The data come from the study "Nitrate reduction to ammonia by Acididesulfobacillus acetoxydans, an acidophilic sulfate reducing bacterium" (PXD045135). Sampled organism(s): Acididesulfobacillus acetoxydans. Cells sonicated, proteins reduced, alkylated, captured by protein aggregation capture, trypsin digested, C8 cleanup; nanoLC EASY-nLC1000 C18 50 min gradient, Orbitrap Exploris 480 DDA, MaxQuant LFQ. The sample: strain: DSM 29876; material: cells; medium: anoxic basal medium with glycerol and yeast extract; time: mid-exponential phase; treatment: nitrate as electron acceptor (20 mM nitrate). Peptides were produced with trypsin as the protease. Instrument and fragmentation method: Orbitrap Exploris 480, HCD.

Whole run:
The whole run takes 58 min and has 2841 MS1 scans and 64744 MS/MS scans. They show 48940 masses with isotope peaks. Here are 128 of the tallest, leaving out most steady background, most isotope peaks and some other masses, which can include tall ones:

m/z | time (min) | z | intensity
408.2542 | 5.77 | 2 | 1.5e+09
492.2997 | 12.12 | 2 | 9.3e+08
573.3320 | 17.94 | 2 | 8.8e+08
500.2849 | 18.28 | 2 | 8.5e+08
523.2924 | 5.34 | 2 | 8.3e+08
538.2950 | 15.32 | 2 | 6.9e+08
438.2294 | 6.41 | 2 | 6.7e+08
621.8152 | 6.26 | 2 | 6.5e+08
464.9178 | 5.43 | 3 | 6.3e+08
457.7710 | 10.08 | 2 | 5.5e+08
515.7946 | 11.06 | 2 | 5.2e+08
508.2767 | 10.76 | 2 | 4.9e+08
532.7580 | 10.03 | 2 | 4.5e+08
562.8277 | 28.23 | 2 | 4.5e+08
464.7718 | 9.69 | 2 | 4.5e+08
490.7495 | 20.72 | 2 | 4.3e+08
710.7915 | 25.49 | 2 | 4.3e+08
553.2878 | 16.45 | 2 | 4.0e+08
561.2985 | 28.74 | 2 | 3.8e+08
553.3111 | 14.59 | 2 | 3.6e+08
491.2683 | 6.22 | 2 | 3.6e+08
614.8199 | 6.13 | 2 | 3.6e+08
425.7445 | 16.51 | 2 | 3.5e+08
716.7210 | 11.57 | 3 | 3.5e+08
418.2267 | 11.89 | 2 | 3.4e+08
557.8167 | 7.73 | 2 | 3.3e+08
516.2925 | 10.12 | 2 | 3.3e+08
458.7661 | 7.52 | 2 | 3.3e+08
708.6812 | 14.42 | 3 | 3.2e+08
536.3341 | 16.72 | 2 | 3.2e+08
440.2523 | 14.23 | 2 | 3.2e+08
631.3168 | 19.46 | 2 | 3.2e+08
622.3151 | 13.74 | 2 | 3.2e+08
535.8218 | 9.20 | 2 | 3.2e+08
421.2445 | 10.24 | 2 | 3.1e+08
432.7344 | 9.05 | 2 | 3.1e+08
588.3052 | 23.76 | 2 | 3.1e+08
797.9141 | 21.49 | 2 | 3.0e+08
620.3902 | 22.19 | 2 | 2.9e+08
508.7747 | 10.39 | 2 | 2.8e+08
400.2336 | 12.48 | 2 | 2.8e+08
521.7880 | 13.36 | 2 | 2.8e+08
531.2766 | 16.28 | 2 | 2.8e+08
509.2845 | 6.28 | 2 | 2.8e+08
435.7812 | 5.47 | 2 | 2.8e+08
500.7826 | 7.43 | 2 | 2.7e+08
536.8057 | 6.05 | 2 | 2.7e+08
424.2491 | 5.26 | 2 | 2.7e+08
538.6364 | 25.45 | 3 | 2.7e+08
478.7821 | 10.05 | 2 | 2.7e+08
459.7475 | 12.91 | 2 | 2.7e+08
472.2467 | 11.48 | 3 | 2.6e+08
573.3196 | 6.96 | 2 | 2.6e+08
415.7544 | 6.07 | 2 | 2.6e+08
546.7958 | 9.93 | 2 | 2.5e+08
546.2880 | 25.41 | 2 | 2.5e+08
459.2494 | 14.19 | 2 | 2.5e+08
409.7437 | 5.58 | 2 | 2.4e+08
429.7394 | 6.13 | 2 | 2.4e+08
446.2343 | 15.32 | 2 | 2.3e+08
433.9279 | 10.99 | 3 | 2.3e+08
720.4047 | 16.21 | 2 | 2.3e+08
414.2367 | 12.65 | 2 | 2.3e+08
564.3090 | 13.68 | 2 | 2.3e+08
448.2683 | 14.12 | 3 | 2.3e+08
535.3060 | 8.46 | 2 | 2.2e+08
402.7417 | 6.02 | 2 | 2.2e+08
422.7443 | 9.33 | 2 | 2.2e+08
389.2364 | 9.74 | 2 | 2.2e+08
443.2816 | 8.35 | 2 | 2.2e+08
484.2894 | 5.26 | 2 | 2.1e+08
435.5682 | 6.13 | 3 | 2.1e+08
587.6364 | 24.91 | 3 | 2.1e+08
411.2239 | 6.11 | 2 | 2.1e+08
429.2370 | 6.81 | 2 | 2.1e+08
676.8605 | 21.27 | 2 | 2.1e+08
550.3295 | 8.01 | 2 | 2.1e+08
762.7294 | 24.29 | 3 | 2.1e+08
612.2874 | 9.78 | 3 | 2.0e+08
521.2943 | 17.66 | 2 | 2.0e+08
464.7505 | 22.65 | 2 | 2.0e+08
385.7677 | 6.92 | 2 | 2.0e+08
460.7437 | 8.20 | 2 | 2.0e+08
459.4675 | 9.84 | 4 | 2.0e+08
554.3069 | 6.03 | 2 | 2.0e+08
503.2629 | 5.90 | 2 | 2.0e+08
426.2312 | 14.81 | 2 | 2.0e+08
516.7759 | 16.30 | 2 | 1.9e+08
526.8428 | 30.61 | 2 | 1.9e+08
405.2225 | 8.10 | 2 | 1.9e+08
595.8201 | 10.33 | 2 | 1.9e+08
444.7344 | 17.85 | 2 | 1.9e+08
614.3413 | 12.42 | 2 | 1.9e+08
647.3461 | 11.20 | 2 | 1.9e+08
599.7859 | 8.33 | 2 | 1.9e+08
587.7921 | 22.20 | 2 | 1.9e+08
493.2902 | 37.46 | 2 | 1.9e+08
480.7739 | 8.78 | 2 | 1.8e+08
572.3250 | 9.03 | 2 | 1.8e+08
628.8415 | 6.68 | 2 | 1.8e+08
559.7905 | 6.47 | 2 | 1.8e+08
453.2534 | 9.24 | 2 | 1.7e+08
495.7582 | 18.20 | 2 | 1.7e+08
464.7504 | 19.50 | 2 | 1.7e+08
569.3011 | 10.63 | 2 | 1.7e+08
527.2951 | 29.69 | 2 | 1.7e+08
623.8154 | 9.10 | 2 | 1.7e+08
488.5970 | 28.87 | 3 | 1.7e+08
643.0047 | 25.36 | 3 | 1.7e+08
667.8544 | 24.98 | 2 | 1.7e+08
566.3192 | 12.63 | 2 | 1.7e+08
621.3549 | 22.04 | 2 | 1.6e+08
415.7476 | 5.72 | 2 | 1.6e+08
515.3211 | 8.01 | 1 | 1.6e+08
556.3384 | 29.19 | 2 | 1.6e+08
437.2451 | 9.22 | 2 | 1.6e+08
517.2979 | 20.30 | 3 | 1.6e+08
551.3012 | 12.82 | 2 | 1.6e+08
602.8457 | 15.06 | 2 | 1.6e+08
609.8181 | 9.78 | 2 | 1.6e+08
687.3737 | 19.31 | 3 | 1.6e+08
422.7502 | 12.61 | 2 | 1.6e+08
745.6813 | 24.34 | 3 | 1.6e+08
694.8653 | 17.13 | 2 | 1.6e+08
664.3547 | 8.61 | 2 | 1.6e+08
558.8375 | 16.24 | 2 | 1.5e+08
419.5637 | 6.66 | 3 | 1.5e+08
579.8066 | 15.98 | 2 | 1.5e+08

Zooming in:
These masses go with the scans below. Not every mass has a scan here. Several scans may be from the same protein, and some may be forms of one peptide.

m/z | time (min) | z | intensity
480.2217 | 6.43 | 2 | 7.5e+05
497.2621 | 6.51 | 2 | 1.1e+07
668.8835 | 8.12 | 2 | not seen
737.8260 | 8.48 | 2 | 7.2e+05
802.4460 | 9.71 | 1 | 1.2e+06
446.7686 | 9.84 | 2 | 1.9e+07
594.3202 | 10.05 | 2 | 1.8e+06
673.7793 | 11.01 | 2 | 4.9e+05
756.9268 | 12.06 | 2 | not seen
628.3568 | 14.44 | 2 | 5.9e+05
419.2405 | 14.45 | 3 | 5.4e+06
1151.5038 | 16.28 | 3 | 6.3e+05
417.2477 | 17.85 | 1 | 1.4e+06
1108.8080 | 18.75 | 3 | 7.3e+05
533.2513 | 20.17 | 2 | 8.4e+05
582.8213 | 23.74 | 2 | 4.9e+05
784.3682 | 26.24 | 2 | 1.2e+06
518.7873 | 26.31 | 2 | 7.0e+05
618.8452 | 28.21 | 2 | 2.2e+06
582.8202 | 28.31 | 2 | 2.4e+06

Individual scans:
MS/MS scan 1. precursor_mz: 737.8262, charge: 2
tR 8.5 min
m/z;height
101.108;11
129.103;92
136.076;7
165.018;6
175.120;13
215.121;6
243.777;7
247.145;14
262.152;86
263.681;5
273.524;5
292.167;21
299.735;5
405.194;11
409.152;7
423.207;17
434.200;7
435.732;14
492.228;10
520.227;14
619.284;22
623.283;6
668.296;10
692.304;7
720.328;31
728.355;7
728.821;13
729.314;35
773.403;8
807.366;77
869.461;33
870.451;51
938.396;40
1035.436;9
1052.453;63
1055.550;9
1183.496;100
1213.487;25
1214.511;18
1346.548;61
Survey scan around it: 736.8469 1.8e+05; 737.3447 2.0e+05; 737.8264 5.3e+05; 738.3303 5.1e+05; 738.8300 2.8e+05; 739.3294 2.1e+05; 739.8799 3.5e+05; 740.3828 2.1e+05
Peak identities:
y1 175.120
y2 262.152
y4 434.200
y6 619.284
y7 720.328
y8 807.366
y9 938.396
y10 1052.453
y11 1183.496
y12 1346.548
b2 292.167
b3 423.207
b5 668.296
b11 1213.487
y10-NH3 1035.436
b3-H2O 405.194
b4-NH3 520.227
a1 101.108
parent-H2O^2 728.821
parent-NH3^2 729.314
immonium Y 136.076
Best match: KYMNMSTGQGDSR
Conf.: 99%
Source protein: Catalase (DEACI_1296, A0A8S0VWA6)

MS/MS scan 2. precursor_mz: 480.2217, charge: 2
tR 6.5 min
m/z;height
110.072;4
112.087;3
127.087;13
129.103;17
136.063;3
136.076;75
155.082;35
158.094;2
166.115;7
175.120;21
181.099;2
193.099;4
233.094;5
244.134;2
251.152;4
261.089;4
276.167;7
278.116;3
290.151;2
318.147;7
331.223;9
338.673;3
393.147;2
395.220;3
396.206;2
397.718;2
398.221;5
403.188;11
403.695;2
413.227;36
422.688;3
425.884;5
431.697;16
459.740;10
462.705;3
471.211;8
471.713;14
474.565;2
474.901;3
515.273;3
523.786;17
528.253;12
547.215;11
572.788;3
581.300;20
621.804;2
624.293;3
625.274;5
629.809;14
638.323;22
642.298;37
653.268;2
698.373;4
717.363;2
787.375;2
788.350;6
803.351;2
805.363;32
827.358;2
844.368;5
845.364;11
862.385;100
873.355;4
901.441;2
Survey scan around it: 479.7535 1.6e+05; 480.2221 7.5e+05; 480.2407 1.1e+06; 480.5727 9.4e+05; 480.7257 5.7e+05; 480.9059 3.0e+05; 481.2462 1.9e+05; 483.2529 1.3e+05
Peak identities:
y1 175.120
y2 276.167
y3 413.227
y4 528.253
y5 642.298
y6 805.363
y6^2 403.188
y7 862.385
y7^2 431.697
b2 155.082
b3 318.147
b5 547.215
y1-NH3 158.094
y3-H2O 395.220
y5-H2O 624.293
y5-NH3 625.274
y7-H2O 844.368
y7-NH3 845.364
y7-H2O^2 422.688
a2 127.087
a3 290.151
parent-NH3^2 471.713
internal YN 278.116
immonium H 110.072
immonium R-NH3 112.087
immonium Y 136.076
Best match: PGYNDHTR
Conf.: 99%
Source protein: Catalase (DEACI_1296, A0A8S0VWA6)

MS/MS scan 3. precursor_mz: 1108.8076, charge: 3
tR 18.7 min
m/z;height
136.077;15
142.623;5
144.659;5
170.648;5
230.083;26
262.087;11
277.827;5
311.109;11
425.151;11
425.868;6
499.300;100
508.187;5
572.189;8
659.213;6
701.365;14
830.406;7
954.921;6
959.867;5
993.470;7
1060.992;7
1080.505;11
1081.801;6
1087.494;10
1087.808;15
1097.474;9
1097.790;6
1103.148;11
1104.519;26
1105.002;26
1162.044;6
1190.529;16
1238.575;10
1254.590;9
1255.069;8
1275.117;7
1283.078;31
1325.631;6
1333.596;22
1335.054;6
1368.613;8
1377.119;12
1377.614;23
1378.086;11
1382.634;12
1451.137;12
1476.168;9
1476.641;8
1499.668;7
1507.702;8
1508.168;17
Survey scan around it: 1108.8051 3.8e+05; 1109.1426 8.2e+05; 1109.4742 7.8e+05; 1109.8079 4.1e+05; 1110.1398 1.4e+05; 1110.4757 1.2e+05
Peak identities:
y4 499.300
y6 701.365
y7 830.406
y8 993.470
y9 1080.505
y11 1238.575
y12 1325.631
y13 1382.634
y19^2 1060.992
y20^2 1104.519
y21^2 1162.044
y22^2 1190.529
y23^2 1254.590
y24^2 1283.078
y25^2 1333.596
y26^2 1377.119
b2 311.109
b3 425.151
b4 572.189
b5 659.213
y26-NH3^2 1368.613
b4-CH4SO 508.187
parent-NH3^3 1103.148
internal M[+15.9949]N 262.087
immonium Y 136.077
y26^2+i 1377.614
Best match: YM[+15.9949]NM[+15.9949]STGQGDSRGPWNQGSGTSYESDPNLR
Conf.: 99%
Source protein: Catalase (DEACI_1296, A0A8S0VWA6)

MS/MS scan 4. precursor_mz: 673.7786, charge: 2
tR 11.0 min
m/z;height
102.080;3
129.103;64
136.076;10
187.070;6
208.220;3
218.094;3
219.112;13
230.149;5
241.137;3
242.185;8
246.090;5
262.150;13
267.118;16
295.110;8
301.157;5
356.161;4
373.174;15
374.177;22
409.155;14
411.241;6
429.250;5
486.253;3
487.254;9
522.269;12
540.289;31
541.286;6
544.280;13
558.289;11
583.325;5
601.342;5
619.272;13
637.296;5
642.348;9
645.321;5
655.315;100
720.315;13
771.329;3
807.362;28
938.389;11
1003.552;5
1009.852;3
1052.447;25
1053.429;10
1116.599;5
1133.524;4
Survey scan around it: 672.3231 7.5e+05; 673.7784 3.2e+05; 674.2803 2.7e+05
Against scan 1, this peptide measures about 128.10 Da lighter. Shared peaks include scan 1's y2, y6, y7, y8, y9 and y10. Moved by the same mass: scan 1's b3 to 295.110 (b2 here).
Peak identities:
y2 262.150
y6 619.272
y7 720.315
y8 807.362
y9 938.389
y10 1052.447
b2 295.110
b3 409.155
a2 267.118
immonium Y 136.076
Best match: YMNMSTGQGDSR
Conf.: 99%
Source protein: Catalase (DEACI_1296, A0A8S0VWA6)

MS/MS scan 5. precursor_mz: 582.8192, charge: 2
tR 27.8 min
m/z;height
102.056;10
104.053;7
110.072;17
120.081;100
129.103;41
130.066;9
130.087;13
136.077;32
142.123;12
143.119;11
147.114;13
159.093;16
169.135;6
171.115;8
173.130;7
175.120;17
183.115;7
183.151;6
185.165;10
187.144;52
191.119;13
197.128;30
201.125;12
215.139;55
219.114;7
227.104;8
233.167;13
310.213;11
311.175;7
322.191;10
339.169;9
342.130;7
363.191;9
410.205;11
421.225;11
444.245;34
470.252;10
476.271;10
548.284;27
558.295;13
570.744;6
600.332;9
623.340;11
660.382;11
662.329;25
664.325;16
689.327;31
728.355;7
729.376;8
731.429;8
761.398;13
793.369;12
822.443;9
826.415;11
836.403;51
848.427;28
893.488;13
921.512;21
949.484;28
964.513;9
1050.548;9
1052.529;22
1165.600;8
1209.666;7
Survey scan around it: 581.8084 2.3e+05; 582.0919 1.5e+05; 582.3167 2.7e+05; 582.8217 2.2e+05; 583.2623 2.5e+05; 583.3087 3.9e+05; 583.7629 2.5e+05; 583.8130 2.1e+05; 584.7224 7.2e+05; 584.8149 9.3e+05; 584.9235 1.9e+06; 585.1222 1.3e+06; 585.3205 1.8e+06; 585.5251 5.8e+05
Peak identities:
y1 147.114
y8 822.443
y9 893.488
y10 964.513
b2 201.125
b7 600.332
b8 729.376
y1-H2O 129.103
y1-NH3 130.087
y5-NH3 548.284
y6-H2O 660.382
b2-H2O 183.115
a2 173.130
immonium E 102.056
immonium F 120.081
Best match: VTAAGSIEAFAK
Conf.: 90%
Source protein: DegV domain-containing protein CPE0026 (DEACI_2597, A0A8S0XC30)
Probably mixed in: LTLFMNPAEK, 2+, precursor 582.31. Ions: b2 215.139, y4 444.245, y5 558.295, y7 836.403, y8 949.484

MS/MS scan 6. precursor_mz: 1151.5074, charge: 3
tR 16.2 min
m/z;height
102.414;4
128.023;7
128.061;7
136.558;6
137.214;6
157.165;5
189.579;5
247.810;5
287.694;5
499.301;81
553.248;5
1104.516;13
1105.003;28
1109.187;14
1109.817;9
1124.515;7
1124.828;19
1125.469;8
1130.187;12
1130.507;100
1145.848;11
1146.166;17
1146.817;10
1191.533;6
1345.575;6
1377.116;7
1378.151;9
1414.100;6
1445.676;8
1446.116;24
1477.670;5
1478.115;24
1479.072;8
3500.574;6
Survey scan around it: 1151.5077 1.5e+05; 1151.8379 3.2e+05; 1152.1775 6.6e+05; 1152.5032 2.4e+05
Against scan 3, the neutral mass is about 128.10 Da heavier. Shared peaks include scan 3's y4, y20^2 and y26^2. Shifted by that mass: that scan's b3 to 553.248 (b4 here).
Peak identities:
y4 499.301
y20^2 1104.516
y26^2 1377.116
b4 553.248
Best match: KYM[+15.9949]NM[+15.9949]STGQGDSRGPWNQGSGTSYESDPNLR
Conf.: 60%
Source protein: Catalase (DEACI_1296, A0A8S0VWA6), if the peptide is right

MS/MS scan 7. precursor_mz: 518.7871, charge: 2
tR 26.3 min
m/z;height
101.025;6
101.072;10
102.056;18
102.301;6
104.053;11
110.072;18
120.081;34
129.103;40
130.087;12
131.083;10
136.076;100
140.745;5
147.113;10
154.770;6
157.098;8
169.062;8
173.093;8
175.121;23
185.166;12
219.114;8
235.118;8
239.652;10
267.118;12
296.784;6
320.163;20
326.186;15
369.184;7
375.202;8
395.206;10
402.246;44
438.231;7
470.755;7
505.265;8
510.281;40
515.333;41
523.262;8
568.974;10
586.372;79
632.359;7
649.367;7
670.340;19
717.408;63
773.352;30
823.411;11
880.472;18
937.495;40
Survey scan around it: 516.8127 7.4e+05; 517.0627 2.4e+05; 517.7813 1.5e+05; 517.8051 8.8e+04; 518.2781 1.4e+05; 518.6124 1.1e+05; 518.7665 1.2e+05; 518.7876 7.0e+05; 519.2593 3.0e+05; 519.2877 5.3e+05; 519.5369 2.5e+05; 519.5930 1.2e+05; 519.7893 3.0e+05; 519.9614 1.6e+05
Peak identities:
y1 175.121
y4 402.246
y5 515.333
y6 586.372
y7 717.408
y8 880.472
y9 937.495
b2 157.098
b3 320.163
a2 129.103
immonium M 104.053
immonium Y 136.076
Best match: VGYMALGLGR
Conf.: 99%
Source protein: HD/PDEase domain protein (DEACI_0122, A0A8S0XA45)

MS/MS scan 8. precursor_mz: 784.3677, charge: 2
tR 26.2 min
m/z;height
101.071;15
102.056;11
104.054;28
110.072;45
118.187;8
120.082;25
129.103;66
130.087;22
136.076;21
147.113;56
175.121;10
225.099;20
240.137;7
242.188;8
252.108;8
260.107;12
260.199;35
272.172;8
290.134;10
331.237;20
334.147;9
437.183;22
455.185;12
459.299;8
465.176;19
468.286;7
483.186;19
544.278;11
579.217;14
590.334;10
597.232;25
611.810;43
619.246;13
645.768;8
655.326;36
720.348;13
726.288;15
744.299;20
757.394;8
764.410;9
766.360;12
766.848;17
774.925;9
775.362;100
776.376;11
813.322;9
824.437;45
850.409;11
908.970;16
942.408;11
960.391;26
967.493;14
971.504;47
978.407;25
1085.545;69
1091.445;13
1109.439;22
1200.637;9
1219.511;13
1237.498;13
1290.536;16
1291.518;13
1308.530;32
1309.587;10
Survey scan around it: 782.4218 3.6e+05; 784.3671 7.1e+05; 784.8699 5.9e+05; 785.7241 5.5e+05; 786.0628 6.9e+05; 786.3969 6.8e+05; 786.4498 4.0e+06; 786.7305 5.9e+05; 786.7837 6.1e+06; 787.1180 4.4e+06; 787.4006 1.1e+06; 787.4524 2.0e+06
Peak identities:
y1 147.113
y2 260.199
y3 331.237
y4 459.299
y5 590.334
y7 824.437
y8 971.504
y9 1085.545
y10^2 611.810
y11^2 655.326
b4 483.186
b5 597.232
b6 744.299
b8 978.407
b9 1109.439
b10 1237.498
b10^2 619.246
b11 1308.530
y1-H2O 129.103
y1-NH3 130.087
y2-H2O 242.188
b4-H2O 465.176
b5-H2O 579.217
b6-H2O 726.288
b7-H2O 813.322
b8-H2O 960.391
b9-H2O 1091.445
b11-H2O 1290.536
b11-NH3 1291.518
b11-H2O^2 645.768
a1 102.056
parent-H2O^2 775.362
internal SH 225.099
internal HN 252.108
internal MQ 260.107
immonium Q 101.071
immonium M 104.054
immonium H 110.072
immonium F 120.082
Best match: EESHNFSFMQAIK
Conf.: 99%
Source protein: Catalase (DEACI_1296, A0A8S0VWA6)

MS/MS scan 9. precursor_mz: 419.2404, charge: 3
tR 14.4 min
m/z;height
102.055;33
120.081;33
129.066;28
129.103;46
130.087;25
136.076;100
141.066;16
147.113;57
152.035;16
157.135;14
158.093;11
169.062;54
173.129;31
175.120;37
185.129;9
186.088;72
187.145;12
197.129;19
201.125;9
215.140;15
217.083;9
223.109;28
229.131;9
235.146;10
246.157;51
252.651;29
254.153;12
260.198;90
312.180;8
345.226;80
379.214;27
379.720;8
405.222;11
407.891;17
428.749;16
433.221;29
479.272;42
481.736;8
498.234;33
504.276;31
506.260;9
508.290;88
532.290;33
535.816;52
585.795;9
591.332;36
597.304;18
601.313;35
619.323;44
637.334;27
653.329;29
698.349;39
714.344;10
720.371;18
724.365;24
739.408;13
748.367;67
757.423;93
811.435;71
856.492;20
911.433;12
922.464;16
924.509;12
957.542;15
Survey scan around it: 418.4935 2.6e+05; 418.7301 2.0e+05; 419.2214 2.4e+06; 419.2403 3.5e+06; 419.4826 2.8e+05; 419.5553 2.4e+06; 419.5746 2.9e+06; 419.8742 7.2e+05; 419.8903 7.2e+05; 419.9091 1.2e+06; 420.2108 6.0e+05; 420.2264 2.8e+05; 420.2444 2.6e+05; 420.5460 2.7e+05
Peak identities:
y1 147.113
y2 260.198
y6 757.423
y6^2 379.214
y7 856.492
y7^2 428.749
y8 957.542
y8^2 479.272
y9^2 535.816
b2 186.088
y1-H2O 129.103
y1-NH3 130.087
y6-H2O 739.408
y10-NH3^2 591.332
b2-NH3 169.062
a2 158.093
internal PRED 498.234
immonium E 102.055
Best match: GQLTVPREDLK
Conf.: 99%
Source protein: Probable transcriptional regulatory protein DEACI_2344 (DEACI_2344, A0A8S0XXE8)
Probably mixed in: FREVSEYVAR, 3+, precursor 419.22. Ions: y1 175.120, y2 246.157, y3 345.226, b3 433.221, y4 508.290, b4 532.290, b5 619.323, y5 637.334, y6 724.365, b6 748.367, b7 911.433

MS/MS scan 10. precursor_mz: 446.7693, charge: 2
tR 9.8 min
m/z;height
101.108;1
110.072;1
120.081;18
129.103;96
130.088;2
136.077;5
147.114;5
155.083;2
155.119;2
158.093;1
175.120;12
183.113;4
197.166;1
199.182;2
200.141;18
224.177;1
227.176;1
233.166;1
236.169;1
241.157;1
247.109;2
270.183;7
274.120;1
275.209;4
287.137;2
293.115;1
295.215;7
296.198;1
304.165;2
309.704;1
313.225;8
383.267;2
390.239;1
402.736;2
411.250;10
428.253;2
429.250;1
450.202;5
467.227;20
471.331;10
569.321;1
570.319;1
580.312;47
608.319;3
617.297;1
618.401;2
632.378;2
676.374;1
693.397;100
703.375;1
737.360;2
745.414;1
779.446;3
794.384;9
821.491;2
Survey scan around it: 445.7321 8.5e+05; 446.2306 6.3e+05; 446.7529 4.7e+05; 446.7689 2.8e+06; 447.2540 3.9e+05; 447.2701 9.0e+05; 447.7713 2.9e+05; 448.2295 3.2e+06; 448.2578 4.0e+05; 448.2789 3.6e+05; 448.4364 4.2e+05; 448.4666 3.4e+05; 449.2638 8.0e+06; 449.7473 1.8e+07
Peak identities:
y1 175.120
y2 304.165
y3 467.227
y4 580.312
y5 693.397
y6 821.491
y6^2 411.250
b2 200.141
b3 313.225
y1-NH3 158.093
y2-NH3 287.137
y3-NH3 450.202
y5-NH3 676.374
y6-NH3^2 402.736
b2-NH3 183.113
b3-H2O 295.215
b3-NH3 296.198
internal LI-CO 199.182
internal LI 227.176
internal YE 293.115
internal LIY 390.239
immonium K 101.108
immonium Y 136.077
Best match: AKLIYER
Conf.: 99%
Source protein: Catalase (DEACI_1296, A0A8S0VWA6)

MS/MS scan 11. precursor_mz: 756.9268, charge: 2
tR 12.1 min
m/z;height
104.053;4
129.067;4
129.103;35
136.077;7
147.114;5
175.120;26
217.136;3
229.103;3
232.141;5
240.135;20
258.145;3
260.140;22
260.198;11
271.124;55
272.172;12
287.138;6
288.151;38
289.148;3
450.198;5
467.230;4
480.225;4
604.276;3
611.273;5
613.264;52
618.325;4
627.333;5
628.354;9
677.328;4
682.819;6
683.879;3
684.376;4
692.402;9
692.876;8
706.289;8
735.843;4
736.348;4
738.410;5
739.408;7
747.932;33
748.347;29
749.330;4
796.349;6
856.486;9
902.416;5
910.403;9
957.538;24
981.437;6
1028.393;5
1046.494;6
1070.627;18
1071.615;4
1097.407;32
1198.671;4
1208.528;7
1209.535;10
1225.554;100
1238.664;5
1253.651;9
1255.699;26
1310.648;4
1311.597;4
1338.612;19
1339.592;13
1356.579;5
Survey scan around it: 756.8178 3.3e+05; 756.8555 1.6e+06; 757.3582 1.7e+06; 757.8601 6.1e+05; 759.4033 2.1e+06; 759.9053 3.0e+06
Compared with scan 9, the neutral mass is about 257.14 Da heavier. The peaks in common include scan 9's y1, y2, y7 and y8.
Peak identities:
y1 147.114
y2 260.198
y7 856.486
y8 957.538
y9 1070.627
y10 1198.671
y11 1255.699
y11^2 628.354
y12^2 692.402
b2 258.145
b11 1253.651
b11^2 627.333
b12^2 683.879
y1-H2O 129.103
y11-NH3 1238.664
b2-H2O 240.135
b7-H2O 738.410
b7-NH3 739.408
b11-H2O^2 618.325
parent-H2O^2 747.932
b12^2+i 684.376
Best match: EKGQLTVPREDLK
Conf.: 99%
Source protein: Probable transcriptional regulatory protein DEACI_2344 (DEACI_2344, A0A8S0XXE8)

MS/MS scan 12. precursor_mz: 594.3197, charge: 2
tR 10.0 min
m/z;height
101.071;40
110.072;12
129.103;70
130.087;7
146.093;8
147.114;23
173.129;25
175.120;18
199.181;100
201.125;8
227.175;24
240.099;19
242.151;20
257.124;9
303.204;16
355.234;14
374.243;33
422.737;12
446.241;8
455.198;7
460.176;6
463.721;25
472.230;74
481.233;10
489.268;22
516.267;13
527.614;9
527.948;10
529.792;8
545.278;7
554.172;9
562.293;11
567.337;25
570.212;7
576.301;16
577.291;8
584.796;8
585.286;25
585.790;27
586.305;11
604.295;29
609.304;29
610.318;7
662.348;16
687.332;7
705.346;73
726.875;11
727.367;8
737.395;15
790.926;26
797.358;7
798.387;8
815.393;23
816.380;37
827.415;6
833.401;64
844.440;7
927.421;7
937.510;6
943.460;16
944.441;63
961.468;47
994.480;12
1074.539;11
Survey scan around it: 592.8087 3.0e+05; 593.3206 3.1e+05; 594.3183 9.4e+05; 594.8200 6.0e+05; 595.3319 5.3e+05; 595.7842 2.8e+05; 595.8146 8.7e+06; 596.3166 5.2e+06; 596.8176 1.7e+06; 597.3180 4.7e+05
Peak identities:
y1 147.114
y3 303.204
y4 374.243
y5 489.268
y6 604.295
y7 705.346
y8 833.401
y9 961.468
y9^2 481.233
y10 1074.539
b2 227.175
b3 355.234
y1-H2O 129.103
y1-NH3 130.087
y7-H2O 687.332
y8-H2O 815.393
y8-NH3 816.380
y9-H2O 943.460
y9-NH3 944.441
y9-H2O^2 472.230
b7-NH3 797.358
a2 199.181
internal LQ 242.151
internal QQ 257.124
immonium Q 101.071
Best match: LLQQTDDAGVK
Conf.: 99%
Source protein: Catalase (DEACI_1296, A0A8S0VWA6)
Probably mixed in: TVKEKEETVKYAAER, 3+, precursor 594.32. Ions: y1 175.120, b2 201.125, y5 609.304, y6 737.395, b7 844.440, y8 937.510

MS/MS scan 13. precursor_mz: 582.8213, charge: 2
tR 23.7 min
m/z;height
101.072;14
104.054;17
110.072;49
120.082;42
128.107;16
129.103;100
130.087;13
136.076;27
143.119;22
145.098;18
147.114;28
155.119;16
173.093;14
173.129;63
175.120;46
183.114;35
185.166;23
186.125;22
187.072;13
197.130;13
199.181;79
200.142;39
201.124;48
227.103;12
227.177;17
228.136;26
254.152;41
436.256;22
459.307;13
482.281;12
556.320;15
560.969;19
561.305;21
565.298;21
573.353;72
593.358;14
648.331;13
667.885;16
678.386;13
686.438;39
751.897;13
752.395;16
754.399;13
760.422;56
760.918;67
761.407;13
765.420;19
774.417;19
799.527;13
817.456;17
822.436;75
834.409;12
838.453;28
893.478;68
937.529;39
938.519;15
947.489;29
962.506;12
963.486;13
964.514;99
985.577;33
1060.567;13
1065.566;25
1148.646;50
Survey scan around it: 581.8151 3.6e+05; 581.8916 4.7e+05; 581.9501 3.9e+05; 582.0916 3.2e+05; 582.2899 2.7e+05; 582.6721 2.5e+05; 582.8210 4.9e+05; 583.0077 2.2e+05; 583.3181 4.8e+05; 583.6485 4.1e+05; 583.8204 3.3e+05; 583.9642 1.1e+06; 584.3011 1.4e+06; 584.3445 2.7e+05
Same precursor as scan 5, but 4 min earlier. Shared peaks include that scan's b2, y1, y8, y9 and y10.
Peak identities:
y1 147.114
y4 436.256
y5 565.298
y6 678.386
y7 765.420
y8 822.436
y9 893.478
y10 964.514
y11 1065.566
b2 201.124
b10 947.489
y1-H2O 129.103
y1-NH3 130.087
y2-H2O 200.142
b2-H2O 183.114
b3-H2O 254.152
a2 173.129
immonium F 120.082
Best match: VTAAGSIEAFAK
Conf.: 99%
Source protein: DegV domain-containing protein CPE0026 (DEACI_2597, A0A8S0XC30)

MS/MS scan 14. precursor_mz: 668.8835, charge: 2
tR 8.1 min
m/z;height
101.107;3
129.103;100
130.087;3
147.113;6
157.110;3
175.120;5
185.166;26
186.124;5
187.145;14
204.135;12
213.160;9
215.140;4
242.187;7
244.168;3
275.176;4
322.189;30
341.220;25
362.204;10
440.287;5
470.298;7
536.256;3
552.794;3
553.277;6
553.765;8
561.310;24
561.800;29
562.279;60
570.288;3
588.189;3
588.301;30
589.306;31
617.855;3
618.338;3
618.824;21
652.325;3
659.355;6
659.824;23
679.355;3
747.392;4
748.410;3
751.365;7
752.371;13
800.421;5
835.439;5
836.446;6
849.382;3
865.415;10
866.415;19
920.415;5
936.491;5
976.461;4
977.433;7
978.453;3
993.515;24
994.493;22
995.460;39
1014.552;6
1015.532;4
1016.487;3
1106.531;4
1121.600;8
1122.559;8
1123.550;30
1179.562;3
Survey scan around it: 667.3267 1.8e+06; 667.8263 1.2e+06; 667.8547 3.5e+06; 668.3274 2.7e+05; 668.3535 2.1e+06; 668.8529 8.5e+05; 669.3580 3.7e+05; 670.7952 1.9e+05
Peak identities:
y1 175.120
y2 322.189
y5 679.355
y7 835.439
y8 936.491
y9 993.515
y10^2 561.310
y11^2 617.855
b2 215.140
y1-H2O 157.110
y10-NH3^2 552.794
a2 187.145
immonium K 101.107
y7+i 836.446
Best match: TLKGTGVNKDFR picked at isotope +1
Conf.: 90%
Source protein: Catalase (DEACI_1296, A0A8S0VWA6)

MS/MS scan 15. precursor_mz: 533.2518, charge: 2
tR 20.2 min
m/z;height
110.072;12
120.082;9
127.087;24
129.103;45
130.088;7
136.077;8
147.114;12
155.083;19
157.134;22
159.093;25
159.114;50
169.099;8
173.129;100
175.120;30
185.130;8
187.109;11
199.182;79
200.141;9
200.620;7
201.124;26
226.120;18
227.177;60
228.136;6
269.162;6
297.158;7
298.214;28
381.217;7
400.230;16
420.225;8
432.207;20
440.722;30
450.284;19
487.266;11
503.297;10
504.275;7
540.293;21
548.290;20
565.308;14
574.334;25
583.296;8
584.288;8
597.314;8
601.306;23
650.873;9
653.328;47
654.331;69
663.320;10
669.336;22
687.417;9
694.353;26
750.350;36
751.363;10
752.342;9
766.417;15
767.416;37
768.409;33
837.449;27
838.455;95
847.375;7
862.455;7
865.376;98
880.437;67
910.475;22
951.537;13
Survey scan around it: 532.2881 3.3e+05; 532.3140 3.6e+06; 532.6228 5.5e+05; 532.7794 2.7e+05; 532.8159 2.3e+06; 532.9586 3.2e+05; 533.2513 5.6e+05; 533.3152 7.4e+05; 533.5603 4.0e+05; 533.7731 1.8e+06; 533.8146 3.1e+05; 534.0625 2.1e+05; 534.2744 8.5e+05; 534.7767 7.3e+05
Peak identities:
y1 175.120
y4 548.290
y5 663.320
y6 750.350
y7 865.376
b2 201.124
a2 173.129
Best match: SLDSDLMER
Conf.: 99%
Source protein: HD/PDEase domain protein (DEACI_0122, A0A8S0XA45)
Probably mixed in: LLAIGGGTYAK, 2+, precursor 532.31. Ions: y1 147.114, b2 227.177, b3 298.214, y3 381.217, y7 653.328, y8 766.417, y9 837.449

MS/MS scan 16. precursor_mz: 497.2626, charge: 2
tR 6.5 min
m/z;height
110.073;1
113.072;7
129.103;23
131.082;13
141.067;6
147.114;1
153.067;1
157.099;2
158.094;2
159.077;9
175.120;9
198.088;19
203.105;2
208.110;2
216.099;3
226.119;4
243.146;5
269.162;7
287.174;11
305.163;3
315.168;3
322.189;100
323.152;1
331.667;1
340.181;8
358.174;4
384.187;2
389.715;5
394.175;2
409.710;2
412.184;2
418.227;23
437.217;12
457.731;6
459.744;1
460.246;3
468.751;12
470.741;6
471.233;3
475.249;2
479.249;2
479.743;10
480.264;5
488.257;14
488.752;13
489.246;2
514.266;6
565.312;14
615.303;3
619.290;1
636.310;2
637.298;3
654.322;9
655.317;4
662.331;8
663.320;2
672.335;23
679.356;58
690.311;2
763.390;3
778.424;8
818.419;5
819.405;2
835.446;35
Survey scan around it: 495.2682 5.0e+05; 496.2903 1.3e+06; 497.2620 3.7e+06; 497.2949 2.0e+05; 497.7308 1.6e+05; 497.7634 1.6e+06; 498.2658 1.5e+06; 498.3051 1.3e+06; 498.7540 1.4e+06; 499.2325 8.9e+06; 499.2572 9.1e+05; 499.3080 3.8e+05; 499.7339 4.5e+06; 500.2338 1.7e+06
Peak identities:
y1 175.120
y2 322.189
y3 437.217
y4 565.312
y5 679.356
y5^2 340.181
y6 778.424
y6^2 389.715
y7 835.446
y7^2 418.227
y8^2 468.751
b2 159.077
b3 216.099
b4 315.168
b7 672.335
b8 819.405
y1-NH3 158.094
y2-NH3 305.163
y5-NH3 662.331
y5-NH3^2 331.667
y7-NH3 818.419
y7-NH3^2 409.710
y8-H2O^2 459.744
b2-H2O 141.067
b3-H2O 198.088
b5-NH3 412.184
b7-H2O 654.322
a2 131.082
a4 287.174
parent-H2O^2 488.257
parent-NH3^2 488.752
internal GV-CO 129.103
internal GV 157.099
internal NK 243.146
internal NKD 358.174
Best match: GTGVNKDFR
Conf.: 99%
Source protein: Catalase (DEACI_1296, A0A8S0VWA6)

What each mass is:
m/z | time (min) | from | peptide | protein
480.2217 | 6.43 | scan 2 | PGYNDHTR | Catalase (A0A8S0VWA6)
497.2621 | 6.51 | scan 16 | GTGVNKDFR | Catalase (A0A8S0VWA6)
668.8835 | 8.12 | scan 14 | TLKGTGVNKDFR picked at isotope +1 | Catalase (A0A8S0VWA6)
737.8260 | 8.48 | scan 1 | KYMNMSTGQGDSR | Catalase (A0A8S0VWA6)
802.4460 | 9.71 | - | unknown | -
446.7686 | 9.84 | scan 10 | AKLIYER | Catalase (A0A8S0VWA6)
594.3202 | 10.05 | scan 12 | LLQQTDDAGVK | Catalase (A0A8S0VWA6)
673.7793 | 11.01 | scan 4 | YMNMSTGQGDSR | Catalase (A0A8S0VWA6)
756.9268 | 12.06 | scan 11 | EKGQLTVPREDLK | Probable transcriptional regulatory protein DEACI_2344 (A0A8S0XXE8)
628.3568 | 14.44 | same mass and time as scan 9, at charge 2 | GQLTVPREDLK | Probable transcriptional regulatory protein DEACI_2344 (A0A8S0XXE8)
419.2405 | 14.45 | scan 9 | GQLTVPREDLK | Probable transcriptional regulatory protein DEACI_2344 (A0A8S0XXE8)
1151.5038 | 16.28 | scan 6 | KYM[+15.9949]NM[+15.9949]STGQGDSRGPWNQGSGTSYESDPNLR (uncertain) | Catalase (A0A8S0VWA6), if the peptide is right
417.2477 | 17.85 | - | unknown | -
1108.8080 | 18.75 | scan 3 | YM[+15.9949]NM[+15.9949]STGQGDSRGPWNQGSGTSYESDPNLR | Catalase (A0A8S0VWA6)
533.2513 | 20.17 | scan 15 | SLDSDLMER | HD/PDEase domain protein (A0A8S0XA45)
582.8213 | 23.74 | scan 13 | VTAAGSIEAFAK | DegV domain-containing protein CPE0026 (A0A8S0XC30)
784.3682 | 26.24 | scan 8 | EESHNFSFMQAIK | Catalase (A0A8S0VWA6)
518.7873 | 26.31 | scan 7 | VGYMALGLGR | HD/PDEase domain protein (A0A8S0XA45)
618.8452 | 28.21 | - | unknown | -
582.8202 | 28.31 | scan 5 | VTAAGSIEAFAK | DegV domain-containing protein CPE0026 (A0A8S0XC30)

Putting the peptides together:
- Scans 1, 2, 3, 4, 8, 10, 12, 14 and 16: 9 peptides of Catalase (DEACI_1296, A0A8S0VWA6). These scans cover residues 137-154, 164-188, 195-225 and 246-253 of its 266 residues. Scan 6 may belong here too.
- Scans 7 and 15: 2 peptides of HD/PDEase domain protein (DEACI_0122, A0A8S0XA45). These scans cover residues 55-64 and 405-413 of its 419 residues.
- Scans 9 and 11: 2 peptides of Probable transcriptional regulatory protein DEACI_2344 (DEACI_2344, A0A8S0XXE8). These scans cover residues 136-148 of its 250 residues.